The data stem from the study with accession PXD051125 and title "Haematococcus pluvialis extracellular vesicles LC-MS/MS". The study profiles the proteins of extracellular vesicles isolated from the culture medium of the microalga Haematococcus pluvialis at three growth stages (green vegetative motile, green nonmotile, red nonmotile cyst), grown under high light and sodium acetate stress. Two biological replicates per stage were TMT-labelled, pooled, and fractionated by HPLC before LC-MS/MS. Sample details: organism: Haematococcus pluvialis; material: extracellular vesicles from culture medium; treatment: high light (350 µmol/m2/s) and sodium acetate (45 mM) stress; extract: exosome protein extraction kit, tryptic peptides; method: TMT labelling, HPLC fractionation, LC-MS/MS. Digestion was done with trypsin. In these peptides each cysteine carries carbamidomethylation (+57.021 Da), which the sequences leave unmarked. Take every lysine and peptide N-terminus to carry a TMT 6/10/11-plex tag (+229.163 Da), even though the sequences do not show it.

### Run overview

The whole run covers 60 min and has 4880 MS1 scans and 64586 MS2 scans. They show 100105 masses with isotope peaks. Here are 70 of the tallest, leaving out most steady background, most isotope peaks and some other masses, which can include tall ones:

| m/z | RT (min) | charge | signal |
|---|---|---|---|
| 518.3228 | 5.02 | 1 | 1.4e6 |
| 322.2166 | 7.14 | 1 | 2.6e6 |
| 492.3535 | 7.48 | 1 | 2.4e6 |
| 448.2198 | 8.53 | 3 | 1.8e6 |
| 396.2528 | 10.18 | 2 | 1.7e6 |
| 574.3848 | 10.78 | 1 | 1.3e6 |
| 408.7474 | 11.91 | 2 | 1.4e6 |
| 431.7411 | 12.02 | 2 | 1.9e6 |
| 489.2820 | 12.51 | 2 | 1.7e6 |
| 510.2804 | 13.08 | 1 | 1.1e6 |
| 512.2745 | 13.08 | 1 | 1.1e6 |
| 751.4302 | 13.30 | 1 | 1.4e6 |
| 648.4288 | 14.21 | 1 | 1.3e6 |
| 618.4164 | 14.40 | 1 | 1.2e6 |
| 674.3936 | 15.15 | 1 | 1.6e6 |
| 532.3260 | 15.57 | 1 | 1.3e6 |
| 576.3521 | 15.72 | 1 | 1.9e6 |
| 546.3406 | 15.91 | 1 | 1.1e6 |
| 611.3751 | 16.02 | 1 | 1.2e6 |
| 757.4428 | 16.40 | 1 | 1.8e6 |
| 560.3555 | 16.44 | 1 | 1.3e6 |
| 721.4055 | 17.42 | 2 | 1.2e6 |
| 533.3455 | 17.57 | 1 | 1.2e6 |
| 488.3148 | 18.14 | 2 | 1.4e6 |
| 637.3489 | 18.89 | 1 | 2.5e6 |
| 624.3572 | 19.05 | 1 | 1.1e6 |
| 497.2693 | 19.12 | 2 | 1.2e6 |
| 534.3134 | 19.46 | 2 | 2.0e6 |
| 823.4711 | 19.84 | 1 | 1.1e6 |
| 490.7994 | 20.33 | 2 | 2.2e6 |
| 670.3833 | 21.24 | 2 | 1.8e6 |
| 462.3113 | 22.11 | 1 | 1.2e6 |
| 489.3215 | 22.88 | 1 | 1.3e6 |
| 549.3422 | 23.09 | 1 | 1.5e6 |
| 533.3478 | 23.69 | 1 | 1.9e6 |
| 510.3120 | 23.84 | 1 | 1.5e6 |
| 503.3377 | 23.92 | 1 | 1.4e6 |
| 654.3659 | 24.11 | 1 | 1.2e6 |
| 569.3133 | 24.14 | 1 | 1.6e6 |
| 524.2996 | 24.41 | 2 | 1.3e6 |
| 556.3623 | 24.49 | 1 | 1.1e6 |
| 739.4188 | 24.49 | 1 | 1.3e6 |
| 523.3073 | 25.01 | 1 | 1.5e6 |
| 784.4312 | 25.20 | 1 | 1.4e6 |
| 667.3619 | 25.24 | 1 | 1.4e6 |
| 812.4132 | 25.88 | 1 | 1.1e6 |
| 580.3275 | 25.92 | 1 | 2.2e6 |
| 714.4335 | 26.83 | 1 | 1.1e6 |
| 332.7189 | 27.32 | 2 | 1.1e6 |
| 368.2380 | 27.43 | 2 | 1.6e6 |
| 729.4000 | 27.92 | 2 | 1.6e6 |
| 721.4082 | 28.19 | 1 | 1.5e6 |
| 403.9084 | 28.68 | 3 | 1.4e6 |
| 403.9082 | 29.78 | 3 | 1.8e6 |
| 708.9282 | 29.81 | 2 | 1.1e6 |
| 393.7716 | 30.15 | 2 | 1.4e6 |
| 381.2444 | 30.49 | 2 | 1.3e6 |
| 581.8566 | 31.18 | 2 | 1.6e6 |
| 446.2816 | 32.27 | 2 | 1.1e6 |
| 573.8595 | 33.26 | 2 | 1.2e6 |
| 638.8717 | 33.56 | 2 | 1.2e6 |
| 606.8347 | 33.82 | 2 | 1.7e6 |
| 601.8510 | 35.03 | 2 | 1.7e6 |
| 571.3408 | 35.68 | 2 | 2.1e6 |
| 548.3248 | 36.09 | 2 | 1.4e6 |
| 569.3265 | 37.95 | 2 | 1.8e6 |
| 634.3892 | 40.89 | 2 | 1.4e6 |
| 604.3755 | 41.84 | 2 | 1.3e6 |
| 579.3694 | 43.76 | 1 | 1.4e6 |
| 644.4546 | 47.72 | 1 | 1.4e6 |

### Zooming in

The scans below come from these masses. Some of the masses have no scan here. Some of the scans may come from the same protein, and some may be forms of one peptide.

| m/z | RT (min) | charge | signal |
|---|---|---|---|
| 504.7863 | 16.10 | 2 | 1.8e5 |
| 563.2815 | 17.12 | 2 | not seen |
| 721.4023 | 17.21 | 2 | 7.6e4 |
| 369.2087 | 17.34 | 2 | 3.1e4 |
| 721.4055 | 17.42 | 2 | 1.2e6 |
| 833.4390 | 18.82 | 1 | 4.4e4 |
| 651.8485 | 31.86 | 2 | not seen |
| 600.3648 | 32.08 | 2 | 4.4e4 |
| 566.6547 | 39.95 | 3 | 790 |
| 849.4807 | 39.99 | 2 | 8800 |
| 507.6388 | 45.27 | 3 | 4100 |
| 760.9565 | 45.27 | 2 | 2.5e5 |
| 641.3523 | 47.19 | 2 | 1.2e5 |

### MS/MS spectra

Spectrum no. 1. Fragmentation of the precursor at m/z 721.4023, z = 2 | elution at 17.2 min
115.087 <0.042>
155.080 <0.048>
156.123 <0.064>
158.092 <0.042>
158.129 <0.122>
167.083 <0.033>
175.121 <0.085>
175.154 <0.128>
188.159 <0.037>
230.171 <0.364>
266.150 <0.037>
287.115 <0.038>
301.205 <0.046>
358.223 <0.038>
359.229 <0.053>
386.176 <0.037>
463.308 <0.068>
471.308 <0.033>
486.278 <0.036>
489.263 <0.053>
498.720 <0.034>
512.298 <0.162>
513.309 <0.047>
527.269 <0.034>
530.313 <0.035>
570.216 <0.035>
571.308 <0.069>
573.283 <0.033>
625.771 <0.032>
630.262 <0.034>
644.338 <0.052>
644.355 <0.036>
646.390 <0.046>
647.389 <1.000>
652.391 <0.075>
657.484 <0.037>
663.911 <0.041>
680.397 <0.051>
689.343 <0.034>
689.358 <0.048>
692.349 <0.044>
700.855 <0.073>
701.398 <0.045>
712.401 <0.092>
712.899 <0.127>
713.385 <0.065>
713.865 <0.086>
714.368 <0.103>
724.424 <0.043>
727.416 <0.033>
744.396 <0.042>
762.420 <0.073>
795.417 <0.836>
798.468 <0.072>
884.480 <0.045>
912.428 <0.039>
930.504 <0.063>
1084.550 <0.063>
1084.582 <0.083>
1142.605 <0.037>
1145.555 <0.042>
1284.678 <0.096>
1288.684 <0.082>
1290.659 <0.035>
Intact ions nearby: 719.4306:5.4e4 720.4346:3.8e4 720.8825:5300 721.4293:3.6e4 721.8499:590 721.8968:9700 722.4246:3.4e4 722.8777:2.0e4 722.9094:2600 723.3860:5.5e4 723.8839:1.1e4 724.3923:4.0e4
Hits:
1) AGPGPADPSSK (secure, 99%)
Protein: Uncharacterized protein (HaLaN_25172, A0A6A0A486, Haematococcus lacustris)
Peak annotations: 155.08 is int GP; 230.17 is whole tag; 301.21 is b1; 358.22 is b2; 463.31 is y2; 512.30 is b4; 571.31 is y10++; 647.39 is y4; 680.40 is b6; 712.40 is p-H2O++; 712.90 is p-NH3++; 744.40 is y5-H2O; 762.42 is y5; 795.42 is b7; 930.50 is y7; 1084.58 is y9

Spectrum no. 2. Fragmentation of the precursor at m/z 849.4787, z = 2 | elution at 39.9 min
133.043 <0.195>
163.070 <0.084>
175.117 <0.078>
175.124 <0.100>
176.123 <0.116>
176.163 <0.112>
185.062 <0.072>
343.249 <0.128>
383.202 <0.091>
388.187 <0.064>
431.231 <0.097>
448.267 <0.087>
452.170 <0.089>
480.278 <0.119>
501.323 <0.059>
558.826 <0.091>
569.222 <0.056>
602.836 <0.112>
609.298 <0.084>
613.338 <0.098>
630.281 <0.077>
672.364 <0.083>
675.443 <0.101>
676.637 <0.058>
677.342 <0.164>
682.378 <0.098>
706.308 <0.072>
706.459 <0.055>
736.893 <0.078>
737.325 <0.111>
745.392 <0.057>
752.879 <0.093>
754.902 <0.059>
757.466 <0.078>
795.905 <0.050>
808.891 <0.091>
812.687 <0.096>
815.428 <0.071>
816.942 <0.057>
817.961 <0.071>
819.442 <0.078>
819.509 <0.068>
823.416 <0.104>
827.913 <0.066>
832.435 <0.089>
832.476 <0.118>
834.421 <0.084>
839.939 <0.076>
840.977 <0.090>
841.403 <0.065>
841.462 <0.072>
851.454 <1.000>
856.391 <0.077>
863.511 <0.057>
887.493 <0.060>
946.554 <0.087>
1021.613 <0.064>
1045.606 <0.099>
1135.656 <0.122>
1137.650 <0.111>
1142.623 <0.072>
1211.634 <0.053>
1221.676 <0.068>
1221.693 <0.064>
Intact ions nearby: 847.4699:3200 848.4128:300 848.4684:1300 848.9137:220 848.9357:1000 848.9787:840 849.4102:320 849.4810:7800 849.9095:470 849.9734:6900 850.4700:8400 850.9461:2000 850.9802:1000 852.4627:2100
Hits:
1) FADNPIVVGGPQVR (probable, 90%)
Protein: Protein kinase domain-containing protein (HaLaN_12769, A0A699ZAV7, Haematococcus lacustris)
Peak annotations: 175.12 is y1; 448.27 is b2; 613.34 is y6; 677.34 is b4; 840.98 is p-NH3++; 887.49 is b6; 1021.61 is y10; 1135.66 is y11; 1142.62 is b9

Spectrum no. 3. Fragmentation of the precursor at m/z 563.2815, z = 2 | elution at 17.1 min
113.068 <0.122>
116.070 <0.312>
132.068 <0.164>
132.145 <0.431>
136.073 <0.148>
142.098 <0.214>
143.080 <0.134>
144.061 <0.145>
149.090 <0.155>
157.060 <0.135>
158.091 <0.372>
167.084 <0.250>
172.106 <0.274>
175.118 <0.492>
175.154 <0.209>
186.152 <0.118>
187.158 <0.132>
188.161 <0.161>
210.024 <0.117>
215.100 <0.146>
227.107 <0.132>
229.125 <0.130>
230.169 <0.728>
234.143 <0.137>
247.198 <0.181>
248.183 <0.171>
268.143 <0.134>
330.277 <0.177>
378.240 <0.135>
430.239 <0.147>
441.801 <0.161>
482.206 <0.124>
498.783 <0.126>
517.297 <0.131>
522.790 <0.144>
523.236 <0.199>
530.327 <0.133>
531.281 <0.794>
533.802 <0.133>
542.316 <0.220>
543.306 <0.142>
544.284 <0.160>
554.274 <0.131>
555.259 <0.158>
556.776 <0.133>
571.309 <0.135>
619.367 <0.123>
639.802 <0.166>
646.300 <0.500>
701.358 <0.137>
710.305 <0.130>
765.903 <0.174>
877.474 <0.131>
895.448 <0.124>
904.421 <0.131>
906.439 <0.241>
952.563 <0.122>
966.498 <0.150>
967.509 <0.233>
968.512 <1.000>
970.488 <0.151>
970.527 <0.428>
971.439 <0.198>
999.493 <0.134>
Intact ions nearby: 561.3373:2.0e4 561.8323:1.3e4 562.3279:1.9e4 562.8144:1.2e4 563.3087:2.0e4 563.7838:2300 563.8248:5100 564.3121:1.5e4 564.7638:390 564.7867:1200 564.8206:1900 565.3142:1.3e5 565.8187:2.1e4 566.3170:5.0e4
Hits: no reliable match

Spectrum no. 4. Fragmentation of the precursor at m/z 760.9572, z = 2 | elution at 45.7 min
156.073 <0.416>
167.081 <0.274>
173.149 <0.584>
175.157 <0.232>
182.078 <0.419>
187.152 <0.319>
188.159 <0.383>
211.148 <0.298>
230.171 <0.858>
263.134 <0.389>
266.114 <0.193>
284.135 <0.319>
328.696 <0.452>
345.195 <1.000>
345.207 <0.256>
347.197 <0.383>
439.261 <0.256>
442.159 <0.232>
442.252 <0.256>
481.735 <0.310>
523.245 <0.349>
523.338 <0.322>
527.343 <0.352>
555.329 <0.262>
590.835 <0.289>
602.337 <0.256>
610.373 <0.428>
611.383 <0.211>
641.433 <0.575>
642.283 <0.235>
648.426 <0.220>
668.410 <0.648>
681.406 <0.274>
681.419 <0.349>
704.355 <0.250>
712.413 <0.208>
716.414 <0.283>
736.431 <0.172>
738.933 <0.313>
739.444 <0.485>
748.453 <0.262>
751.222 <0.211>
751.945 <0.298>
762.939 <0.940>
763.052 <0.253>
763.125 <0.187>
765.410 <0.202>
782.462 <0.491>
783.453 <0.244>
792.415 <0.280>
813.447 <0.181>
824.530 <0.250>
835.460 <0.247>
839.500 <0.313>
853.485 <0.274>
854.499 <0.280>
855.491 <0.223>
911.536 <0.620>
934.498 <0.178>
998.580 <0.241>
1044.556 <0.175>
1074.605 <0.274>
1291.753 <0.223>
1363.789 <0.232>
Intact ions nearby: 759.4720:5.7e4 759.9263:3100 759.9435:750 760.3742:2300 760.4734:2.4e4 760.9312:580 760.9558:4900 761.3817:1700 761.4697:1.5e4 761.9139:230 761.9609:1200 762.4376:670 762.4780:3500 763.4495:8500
Hits:
1) DPLLATASFK (secure, 99%)
Protein: Uncharacterized protein (HaLaN_25172, A0A6A0A486, Haematococcus lacustris)
Peak annotations: 230.17 is whole tag; 345.20 is b1; 442.25 is b2; 523.34 is y2; 527.34 is a3; 555.33 is b3; 610.37 is y3; 668.41 is b4; 681.42 is y4; 739.44 is b5; 751.95 is p-H2O++; 782.46 is y5; 853.49 is y6; 911.54 is b7; 998.58 is b8

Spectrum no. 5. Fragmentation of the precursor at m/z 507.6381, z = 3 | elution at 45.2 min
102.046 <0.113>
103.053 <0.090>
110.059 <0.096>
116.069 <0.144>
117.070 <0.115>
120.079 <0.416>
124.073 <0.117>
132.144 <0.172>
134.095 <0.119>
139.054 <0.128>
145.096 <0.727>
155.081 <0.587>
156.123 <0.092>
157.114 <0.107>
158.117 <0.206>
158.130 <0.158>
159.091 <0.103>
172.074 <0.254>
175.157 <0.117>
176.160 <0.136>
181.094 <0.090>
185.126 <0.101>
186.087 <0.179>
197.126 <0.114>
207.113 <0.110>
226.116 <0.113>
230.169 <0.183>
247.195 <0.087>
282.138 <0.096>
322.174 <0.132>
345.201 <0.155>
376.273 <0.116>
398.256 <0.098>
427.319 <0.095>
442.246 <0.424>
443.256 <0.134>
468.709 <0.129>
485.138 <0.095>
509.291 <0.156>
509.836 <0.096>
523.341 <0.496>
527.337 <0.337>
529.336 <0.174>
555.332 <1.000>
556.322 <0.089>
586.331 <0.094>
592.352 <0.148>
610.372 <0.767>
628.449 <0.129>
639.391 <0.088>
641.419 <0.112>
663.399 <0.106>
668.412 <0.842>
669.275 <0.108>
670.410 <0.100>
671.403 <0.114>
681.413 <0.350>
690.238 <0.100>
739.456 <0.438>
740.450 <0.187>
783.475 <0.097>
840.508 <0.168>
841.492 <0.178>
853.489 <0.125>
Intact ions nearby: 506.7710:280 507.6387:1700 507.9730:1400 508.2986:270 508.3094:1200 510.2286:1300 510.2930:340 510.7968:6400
The same neutral mass as scan 4, at another charge and at about the same time. Shared peaks include that scan's b2, b3, b4, b5, y2, y3, y4 and y6.
Hits:
1) DPLLATASFK (secure, 99%)
Protein: Uncharacterized protein (HaLaN_25172, A0A6A0A486, Haematococcus lacustris)
Peak annotations: 120.08 is immonium F; 185.13 is int LA; 230.17 is whole tag; 345.20 is b1; 376.27 is y1; 442.25 is b2; 523.34 is y2; 527.34 is a3; 555.33 is b3; 592.35 is y3-H2O; 610.37 is y3; 663.40 is y4-H2O; 668.41 is b4; 681.41 is y4; 739.46 is b5; 840.51 is b6; 853.49 is y6

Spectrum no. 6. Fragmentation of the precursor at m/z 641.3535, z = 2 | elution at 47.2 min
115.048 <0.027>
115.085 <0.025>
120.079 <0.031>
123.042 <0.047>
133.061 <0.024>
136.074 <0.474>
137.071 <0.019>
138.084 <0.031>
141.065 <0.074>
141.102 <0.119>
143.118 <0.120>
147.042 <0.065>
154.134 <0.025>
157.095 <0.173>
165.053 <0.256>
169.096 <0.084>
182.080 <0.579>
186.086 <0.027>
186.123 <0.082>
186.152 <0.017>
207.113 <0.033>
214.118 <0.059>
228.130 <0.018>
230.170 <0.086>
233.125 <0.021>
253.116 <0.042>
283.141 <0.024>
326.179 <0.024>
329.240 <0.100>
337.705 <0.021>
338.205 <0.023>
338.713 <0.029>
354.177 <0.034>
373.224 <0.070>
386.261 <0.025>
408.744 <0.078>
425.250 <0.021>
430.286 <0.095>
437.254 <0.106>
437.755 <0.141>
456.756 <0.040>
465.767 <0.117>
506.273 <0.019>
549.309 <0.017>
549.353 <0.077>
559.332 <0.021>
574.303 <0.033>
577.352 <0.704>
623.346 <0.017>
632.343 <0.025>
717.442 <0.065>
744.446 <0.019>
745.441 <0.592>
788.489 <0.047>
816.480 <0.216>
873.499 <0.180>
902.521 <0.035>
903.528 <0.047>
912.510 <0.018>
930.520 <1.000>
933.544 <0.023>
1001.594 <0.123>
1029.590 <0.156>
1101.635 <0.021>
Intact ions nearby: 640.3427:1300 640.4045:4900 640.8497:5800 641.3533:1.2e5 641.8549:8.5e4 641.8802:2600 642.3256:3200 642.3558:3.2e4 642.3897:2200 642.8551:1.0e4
Hits:
1) VTFPAAGGVAY (secure, 99%)
Protein: Expressed protein (HaLaN_27084, A0A6A0A7Z1, Haematococcus lacustris)
Peak annotations: 115.05 is int GG; 120.08 is immonium F; 136.07 is immonium Y; 141.10 is int PA-CO; 157.10 is int GV; 169.10 is int PA; 182.08 is y1; 186.09 is int AGG; 214.12 is int GGV; 230.17 is whole tag; 253.12 is y2; 329.24 is b1; 354.18 is int PAAGG; 430.29 is b2; 549.35 is a3; 577.35 is b3; 632.34 is p-H2O++; 717.44 is a5; 745.44 is b5; 816.48 is b6; 873.50 is b7; 902.52 is a8; 912.51 is b8-H2O; 930.52 is b8; 1001.59 is a9; 1029.59 is b9

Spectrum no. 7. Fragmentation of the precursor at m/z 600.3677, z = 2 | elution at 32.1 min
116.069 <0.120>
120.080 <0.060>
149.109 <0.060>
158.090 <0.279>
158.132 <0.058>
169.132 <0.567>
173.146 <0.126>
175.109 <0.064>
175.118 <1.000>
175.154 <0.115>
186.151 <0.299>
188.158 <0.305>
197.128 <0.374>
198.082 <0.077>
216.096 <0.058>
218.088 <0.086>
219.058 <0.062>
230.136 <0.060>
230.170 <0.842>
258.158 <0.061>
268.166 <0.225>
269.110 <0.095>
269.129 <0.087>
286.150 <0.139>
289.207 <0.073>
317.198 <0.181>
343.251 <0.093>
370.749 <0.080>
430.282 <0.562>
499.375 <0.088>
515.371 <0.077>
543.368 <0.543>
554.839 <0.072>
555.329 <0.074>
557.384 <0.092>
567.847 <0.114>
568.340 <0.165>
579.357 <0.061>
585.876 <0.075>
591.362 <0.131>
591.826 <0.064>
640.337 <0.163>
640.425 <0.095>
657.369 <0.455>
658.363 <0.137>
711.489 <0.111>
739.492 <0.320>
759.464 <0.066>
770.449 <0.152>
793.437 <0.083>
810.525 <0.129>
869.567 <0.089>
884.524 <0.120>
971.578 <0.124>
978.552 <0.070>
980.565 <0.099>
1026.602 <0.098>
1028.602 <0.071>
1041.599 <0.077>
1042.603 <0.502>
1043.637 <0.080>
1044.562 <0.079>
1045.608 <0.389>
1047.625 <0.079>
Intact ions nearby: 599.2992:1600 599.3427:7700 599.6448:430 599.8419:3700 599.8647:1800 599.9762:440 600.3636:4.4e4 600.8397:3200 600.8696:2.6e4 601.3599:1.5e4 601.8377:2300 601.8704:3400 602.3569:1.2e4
Hits:
1) SLLPVASQR (secure, 99%)
Protein: Expressed protein (HaLaN_27084, A0A6A0A7Z1, Haematococcus lacustris)
Peak annotations: 158.09 is y1-NH3; 175.12 is y1; 230.17 is whole tag; 268.17 is int PVA; 286.15 is y2-NH3; 289.21 is a1; 317.20 is b1; 430.28 is b2; 515.37 is a3; 543.37 is b3; 591.36 is p-H2O++; 640.34 is y6-NH3; 640.43 is b4; 657.37 is y6; 711.49 is a5; 739.49 is b5; 770.45 is y7; 810.53 is b6

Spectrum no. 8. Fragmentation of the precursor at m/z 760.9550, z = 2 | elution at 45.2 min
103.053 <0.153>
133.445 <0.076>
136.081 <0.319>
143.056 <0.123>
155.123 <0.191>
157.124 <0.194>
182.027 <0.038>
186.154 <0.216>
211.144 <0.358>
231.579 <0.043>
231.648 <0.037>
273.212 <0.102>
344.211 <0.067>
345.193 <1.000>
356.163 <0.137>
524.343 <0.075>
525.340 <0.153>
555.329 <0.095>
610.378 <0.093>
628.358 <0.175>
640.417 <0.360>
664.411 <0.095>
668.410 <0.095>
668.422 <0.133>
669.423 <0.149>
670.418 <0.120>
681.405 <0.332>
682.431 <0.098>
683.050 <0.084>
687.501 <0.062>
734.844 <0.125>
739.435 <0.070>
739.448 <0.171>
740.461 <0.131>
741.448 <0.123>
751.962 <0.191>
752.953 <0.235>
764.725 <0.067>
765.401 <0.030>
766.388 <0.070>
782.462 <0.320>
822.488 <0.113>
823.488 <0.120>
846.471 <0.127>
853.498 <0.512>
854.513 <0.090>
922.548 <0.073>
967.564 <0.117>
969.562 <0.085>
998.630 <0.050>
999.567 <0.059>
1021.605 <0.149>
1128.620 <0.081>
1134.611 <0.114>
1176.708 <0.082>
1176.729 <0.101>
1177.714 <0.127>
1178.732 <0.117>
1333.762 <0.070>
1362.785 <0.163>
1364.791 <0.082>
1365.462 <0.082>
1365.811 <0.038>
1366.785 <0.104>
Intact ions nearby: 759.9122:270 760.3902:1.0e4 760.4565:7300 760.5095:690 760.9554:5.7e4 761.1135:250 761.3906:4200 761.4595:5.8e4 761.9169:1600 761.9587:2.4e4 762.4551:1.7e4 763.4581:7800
The same neutral mass as scan 5, in a different charge state and at about the same time. The peaks in common include scan 5's b1, b3, b4, b5, y3, y4 and y6.
Hits:
1) DPLLATASFK (secure, 99%)
Protein: Uncharacterized protein (HaLaN_25172, A0A6A0A486, Haematococcus lacustris)
Peak annotations: 345.19 is b1; 555.33 is b3; 610.38 is y3; 668.42 is b4; 681.41 is y4; 739.45 is b5; 751.96 is p-H2O++; 782.46 is y5; 822.49 is b6-H2O; 853.50 is y6; 1176.73 is y9

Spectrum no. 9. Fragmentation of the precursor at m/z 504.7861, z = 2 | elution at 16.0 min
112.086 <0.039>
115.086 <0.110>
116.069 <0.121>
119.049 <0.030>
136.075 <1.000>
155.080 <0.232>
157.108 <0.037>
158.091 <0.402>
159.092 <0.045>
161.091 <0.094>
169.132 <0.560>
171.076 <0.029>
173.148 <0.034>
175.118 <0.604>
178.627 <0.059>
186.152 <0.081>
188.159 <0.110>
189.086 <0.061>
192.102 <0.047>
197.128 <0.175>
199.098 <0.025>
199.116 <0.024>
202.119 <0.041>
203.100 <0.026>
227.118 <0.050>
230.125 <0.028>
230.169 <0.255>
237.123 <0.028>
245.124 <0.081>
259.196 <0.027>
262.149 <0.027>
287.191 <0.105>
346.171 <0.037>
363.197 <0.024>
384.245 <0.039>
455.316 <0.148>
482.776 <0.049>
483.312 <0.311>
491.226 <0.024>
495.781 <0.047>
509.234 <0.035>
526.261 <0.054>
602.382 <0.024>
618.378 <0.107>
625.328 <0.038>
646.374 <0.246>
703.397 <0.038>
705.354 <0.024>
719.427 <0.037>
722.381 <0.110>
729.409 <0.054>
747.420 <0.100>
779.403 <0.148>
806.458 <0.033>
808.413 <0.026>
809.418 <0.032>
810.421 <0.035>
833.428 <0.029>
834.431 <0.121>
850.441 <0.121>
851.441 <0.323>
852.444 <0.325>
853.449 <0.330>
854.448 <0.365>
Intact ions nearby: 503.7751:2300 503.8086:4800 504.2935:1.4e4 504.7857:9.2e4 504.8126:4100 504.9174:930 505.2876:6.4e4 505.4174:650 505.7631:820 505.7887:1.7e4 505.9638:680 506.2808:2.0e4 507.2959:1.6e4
Hits:
1) GPVYTSR (secure, 99%)
Protein: Expressed protein (HaLaN_27084, A0A6A0A7Z1, Haematococcus lacustris)
Peak annotations: 112.09 is immonium R-NH3; 136.08 is immonium Y; 157.11 is y1-H2O; 158.09 is y1-NH3; 161.09 is int TS-CO; 169.13 is int PV-CO; 171.08 is int TS-H2O; 175.12 is y1; 189.09 is int TS; 197.13 is int PV; 230.17 is whole tag; 245.12 is y2-NH3; 259.20 is a1; 262.15 is y2; 287.19 is b1; 346.17 is y3-NH3; 363.20 is y3; 384.25 is b2; 455.32 is a3; 483.31 is b3; 495.78 is p-H2O++; 509.23 is y4-NH3; 526.26 is y4; 618.38 is a4; 625.33 is y5; 646.37 is b4; 705.35 is y6-NH3; 719.43 is a5; 722.38 is y6; 729.41 is b5-H2O; 747.42 is b5

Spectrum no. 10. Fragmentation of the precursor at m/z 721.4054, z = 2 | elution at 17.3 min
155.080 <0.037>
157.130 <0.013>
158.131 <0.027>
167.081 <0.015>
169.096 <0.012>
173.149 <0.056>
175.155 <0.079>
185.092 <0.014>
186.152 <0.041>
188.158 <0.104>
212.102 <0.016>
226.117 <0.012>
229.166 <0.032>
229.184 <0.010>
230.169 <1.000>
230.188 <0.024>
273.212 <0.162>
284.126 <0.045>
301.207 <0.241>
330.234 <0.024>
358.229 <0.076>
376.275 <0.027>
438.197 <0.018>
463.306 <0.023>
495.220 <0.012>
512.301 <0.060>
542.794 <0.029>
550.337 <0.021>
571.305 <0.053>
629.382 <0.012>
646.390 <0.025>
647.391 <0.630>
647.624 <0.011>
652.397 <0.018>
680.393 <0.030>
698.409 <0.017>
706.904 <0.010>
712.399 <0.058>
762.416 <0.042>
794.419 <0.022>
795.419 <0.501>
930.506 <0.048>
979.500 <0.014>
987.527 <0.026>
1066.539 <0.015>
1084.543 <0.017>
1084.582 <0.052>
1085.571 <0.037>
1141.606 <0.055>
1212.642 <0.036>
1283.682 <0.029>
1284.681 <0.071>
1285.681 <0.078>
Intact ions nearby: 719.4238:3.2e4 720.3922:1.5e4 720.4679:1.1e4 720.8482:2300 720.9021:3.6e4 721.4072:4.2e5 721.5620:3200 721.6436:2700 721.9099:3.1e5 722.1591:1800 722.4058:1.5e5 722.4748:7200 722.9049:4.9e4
Same precursor as scan 1 and at about the same time. Shared peaks include that scan's b6, b7, y2, y4, y5, y7, y9 and y10++.
Hits:
1) AGPGPADPSSK (secure, 99%)
Protein: Uncharacterized protein (HaLaN_25172, A0A6A0A486, Haematococcus lacustris)
Peak annotations: 155.08 is int GP; 167.08 is int PS-H2O; 169.10 is int PA; 185.09 is int PS; 212.10 is int GPG; 226.12 is int GPA; 230.17 is whole tag; 273.21 is a1; 284.13 is int PAD; 301.21 is b1; 330.23 is a2; 358.23 is b2; 376.28 is y1; 438.20 is int PGPAD; 463.31 is y2; 512.30 is b4; 542.79 is y9++; 550.34 is y3; 571.31 is y10++; 629.38 is y4-H2O; 647.39 is y4; 652.40 is a6; 680.39 is b6; 712.40 is p-H2O++; 762.42 is y5; 795.42 is b7; 930.51 is y7; 979.50 is b9; 987.53 is y8; 1066.54 is b10; 1084.58 is y9; 1141.61 is y10

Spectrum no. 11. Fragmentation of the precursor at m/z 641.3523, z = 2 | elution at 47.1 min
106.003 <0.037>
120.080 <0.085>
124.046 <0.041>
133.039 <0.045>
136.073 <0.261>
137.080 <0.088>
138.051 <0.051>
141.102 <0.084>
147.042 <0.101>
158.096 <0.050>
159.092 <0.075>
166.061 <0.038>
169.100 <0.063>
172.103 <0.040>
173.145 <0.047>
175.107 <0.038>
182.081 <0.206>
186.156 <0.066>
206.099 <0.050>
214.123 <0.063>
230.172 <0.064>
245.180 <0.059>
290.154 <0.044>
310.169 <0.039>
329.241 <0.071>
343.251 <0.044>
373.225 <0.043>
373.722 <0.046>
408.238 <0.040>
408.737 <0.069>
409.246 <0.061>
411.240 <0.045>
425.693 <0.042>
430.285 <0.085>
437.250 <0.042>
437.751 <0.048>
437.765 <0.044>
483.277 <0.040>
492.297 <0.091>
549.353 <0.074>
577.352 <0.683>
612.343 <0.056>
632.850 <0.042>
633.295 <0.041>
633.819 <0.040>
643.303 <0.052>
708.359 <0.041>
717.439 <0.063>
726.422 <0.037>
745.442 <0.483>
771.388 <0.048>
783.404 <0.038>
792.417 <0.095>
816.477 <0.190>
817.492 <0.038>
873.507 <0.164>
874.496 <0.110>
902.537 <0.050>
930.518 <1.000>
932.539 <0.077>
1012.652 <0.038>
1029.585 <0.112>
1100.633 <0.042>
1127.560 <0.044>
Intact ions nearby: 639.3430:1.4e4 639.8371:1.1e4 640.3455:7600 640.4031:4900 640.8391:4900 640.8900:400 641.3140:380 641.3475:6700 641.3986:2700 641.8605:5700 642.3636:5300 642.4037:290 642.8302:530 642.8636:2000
Same precursor as scan 6 and at about the same time. Recurring here: scan 6's b2, b3, b5, b6, b7, b8, b9 and y1.
Hits:
1) VTFPAAGGVAY (secure, 99%)
Protein: Expressed protein (HaLaN_27084, A0A6A0A7Z1, Haematococcus lacustris)
Peak annotations: 120.08 is immonium F; 136.07 is immonium Y; 182.08 is y1; 230.17 is whole tag; 329.24 is b1; 430.29 is b2; 549.35 is a3; 577.35 is b3; 632.85 is p-NH3++; 745.44 is b5; 816.48 is b6; 873.51 is b7; 930.52 is b8; 1029.59 is b9; 1100.63 is b10

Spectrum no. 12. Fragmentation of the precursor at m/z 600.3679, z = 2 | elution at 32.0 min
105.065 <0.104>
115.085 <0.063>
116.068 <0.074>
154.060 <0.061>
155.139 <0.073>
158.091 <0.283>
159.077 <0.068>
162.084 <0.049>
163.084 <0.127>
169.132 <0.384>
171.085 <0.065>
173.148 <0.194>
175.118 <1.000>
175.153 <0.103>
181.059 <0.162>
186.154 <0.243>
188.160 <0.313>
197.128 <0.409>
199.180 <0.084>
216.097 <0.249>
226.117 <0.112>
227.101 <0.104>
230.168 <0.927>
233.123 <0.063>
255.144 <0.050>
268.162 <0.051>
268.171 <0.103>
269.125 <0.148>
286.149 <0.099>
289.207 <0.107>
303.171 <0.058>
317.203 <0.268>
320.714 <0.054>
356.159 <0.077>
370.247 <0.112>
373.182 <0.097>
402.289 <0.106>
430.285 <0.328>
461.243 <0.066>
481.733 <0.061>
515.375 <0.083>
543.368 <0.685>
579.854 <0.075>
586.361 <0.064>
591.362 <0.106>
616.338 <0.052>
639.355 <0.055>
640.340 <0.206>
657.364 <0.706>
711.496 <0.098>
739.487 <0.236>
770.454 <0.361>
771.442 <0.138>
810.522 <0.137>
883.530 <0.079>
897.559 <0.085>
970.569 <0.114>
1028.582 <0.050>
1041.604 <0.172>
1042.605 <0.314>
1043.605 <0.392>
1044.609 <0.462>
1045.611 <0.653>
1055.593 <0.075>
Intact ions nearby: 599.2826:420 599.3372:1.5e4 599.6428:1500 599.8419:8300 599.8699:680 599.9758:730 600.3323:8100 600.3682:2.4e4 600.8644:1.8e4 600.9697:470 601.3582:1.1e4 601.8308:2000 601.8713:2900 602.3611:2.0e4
Same precursor as scan 7 and at about the same time. Shared peaks include that scan's b1, b2, b3, b5, b6, y1, y6 and y7.
Hits:
1) SLLPVASQR (secure, 99%)
Protein: Expressed protein (HaLaN_27084, A0A6A0A7Z1, Haematococcus lacustris)
Peak annotations: 158.09 is y1-NH3; 159.08 is int AS; 169.13 is int PV-CO; 175.12 is y1; 197.13 is int PV; 216.10 is int SQ; 230.17 is whole tag; 268.16 is int PVA; 286.15 is y2-NH3; 289.21 is a1; 303.17 is y2; 317.20 is b1; 373.18 is y3-NH3; 402.29 is a2; 430.29 is b2; 461.24 is y4; 515.38 is a3; 543.37 is b3; 591.36 is p-H2O++; 639.36 is y6-H2O; 640.34 is y6-NH3; 657.36 is y6; 711.50 is a5; 739.49 is b5; 770.45 is y7; 810.52 is b6; 883.53 is y8; 897.56 is b7

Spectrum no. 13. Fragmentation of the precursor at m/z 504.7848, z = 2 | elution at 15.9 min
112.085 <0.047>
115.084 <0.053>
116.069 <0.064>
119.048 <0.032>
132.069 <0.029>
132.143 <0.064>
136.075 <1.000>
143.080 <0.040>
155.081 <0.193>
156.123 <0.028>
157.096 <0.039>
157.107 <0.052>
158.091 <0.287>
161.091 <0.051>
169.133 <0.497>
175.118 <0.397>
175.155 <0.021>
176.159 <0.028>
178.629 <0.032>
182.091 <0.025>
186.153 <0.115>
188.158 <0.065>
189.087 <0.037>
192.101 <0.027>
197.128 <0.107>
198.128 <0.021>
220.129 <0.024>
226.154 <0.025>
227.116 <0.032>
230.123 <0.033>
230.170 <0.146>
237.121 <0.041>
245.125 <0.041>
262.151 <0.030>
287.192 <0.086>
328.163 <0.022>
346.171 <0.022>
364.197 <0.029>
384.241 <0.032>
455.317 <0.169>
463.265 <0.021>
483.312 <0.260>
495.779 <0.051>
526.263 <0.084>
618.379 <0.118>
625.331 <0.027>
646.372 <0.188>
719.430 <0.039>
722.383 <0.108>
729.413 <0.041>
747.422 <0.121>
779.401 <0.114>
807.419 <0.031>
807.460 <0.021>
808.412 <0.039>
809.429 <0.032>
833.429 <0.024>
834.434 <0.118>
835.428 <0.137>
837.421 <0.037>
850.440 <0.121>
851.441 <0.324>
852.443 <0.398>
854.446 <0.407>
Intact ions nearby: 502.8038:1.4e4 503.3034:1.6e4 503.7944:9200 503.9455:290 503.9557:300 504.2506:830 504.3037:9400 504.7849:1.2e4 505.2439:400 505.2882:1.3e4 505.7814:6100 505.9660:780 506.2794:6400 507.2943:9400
The same precursor as scan 9 and at about the same time. The peaks in common include scan 9's b3, b4, b5, y1, y2, y4, y5 and y6.
Hits:
1) GPVYTSR (secure, 98%)
Protein: Expressed protein (HaLaN_27084, A0A6A0A7Z1, Haematococcus lacustris)
Peak annotations: 136.08 is immonium Y; 157.11 is y1-H2O; 158.09 is y1-NH3; 161.09 is int TS-CO; 169.13 is int PV-CO; 175.12 is y1; 189.09 is int TS; 197.13 is int PV; 230.17 is whole tag; 245.13 is y2-NH3; 262.15 is y2; 287.19 is b1; 346.17 is y3-NH3; 384.24 is b2; 455.32 is a3; 483.31 is b3; 495.78 is p-H2O++; 526.26 is y4; 618.38 is a4; 625.33 is y5; 646.37 is b4; 719.43 is a5; 722.38 is y6; 729.41 is b5-H2O; 747.42 is b5

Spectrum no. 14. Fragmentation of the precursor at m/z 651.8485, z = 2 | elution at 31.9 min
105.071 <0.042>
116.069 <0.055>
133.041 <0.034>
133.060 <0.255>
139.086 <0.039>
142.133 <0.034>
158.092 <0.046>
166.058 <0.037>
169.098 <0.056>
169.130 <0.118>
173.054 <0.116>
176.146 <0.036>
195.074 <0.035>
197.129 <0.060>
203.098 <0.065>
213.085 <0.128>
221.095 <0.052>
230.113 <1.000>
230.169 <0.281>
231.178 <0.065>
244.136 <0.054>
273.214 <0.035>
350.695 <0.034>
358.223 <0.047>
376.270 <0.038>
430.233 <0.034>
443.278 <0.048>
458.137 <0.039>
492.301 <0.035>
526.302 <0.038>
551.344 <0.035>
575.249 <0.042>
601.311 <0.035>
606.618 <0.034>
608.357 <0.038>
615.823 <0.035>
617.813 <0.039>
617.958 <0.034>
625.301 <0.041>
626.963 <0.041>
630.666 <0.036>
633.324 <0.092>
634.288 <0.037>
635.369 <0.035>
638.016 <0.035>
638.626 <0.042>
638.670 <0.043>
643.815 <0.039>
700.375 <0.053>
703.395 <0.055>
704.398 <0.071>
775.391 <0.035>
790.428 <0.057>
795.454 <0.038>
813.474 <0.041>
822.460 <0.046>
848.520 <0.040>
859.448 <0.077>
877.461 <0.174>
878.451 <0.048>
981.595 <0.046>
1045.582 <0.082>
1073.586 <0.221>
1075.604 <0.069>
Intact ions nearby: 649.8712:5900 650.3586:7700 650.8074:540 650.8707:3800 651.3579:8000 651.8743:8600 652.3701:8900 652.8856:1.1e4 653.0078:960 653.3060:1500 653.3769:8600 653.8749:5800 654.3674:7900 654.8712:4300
Hits:
1) VNM[Oxidation]LSSPVPN (secure, 99%)
Protein: Expressed protein (HaLaN_27084, A0A6A0A7Z1, Haematococcus lacustris)
Peak annotations: 133.06 is y1; 197.13 is int PV; 213.09 is y2-NH3; 230.11 is y2; 230.17 is whole tag; 443.28 is b2; 703.40 is b4; 790.43 is b5; 859.45 is b6-H2O; 877.46 is b6; 1045.58 is a8; 1073.59 is b8

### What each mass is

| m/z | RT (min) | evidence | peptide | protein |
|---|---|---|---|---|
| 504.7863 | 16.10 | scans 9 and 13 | GPVYTSR | Expressed protein (A0A6A0A7Z1) |
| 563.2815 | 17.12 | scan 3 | unlabelled | - |
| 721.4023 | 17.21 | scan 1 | AGPGPADPSSK | Uncharacterized protein (A0A6A0A486) |
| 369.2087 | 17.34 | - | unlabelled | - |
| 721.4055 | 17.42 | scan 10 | AGPGPADPSSK | Uncharacterized protein (A0A6A0A486) |
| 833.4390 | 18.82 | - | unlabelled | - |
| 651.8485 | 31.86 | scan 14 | VNM[Oxidation]LSSPVPN | Expressed protein (A0A6A0A7Z1) |
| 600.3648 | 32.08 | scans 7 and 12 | SLLPVASQR | Expressed protein (A0A6A0A7Z1) |
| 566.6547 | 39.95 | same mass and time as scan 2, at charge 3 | FADNPIVVGGPQVR | Protein kinase domain-containing protein (A0A699ZAV7) |
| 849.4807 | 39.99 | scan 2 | FADNPIVVGGPQVR | Protein kinase domain-containing protein (A0A699ZAV7) |
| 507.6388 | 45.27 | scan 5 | DPLLATASFK | Uncharacterized protein (A0A6A0A486) |
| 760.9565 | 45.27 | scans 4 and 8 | DPLLATASFK | Uncharacterized protein (A0A6A0A486) |
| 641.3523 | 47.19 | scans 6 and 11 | VTFPAAGGVAY | Expressed protein (A0A6A0A7Z1) |

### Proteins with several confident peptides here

- Scans 1, 4, 5, 8 and 10: 2 peptides of Uncharacterized protein (HaLaN_25172, A0A6A0A486, Haematococcus lacustris). These scans cover residues 45-54 and 316-326 of its 674 residues.
- Scans 6, 7, 9, 11, 12, 13 and 14: 4 peptides of Expressed protein (HaLaN_27084, A0A6A0A7Z1, Haematococcus lacustris). These scans cover residues 760-776, 795-803 and 1006-1016 of its 1027 residues.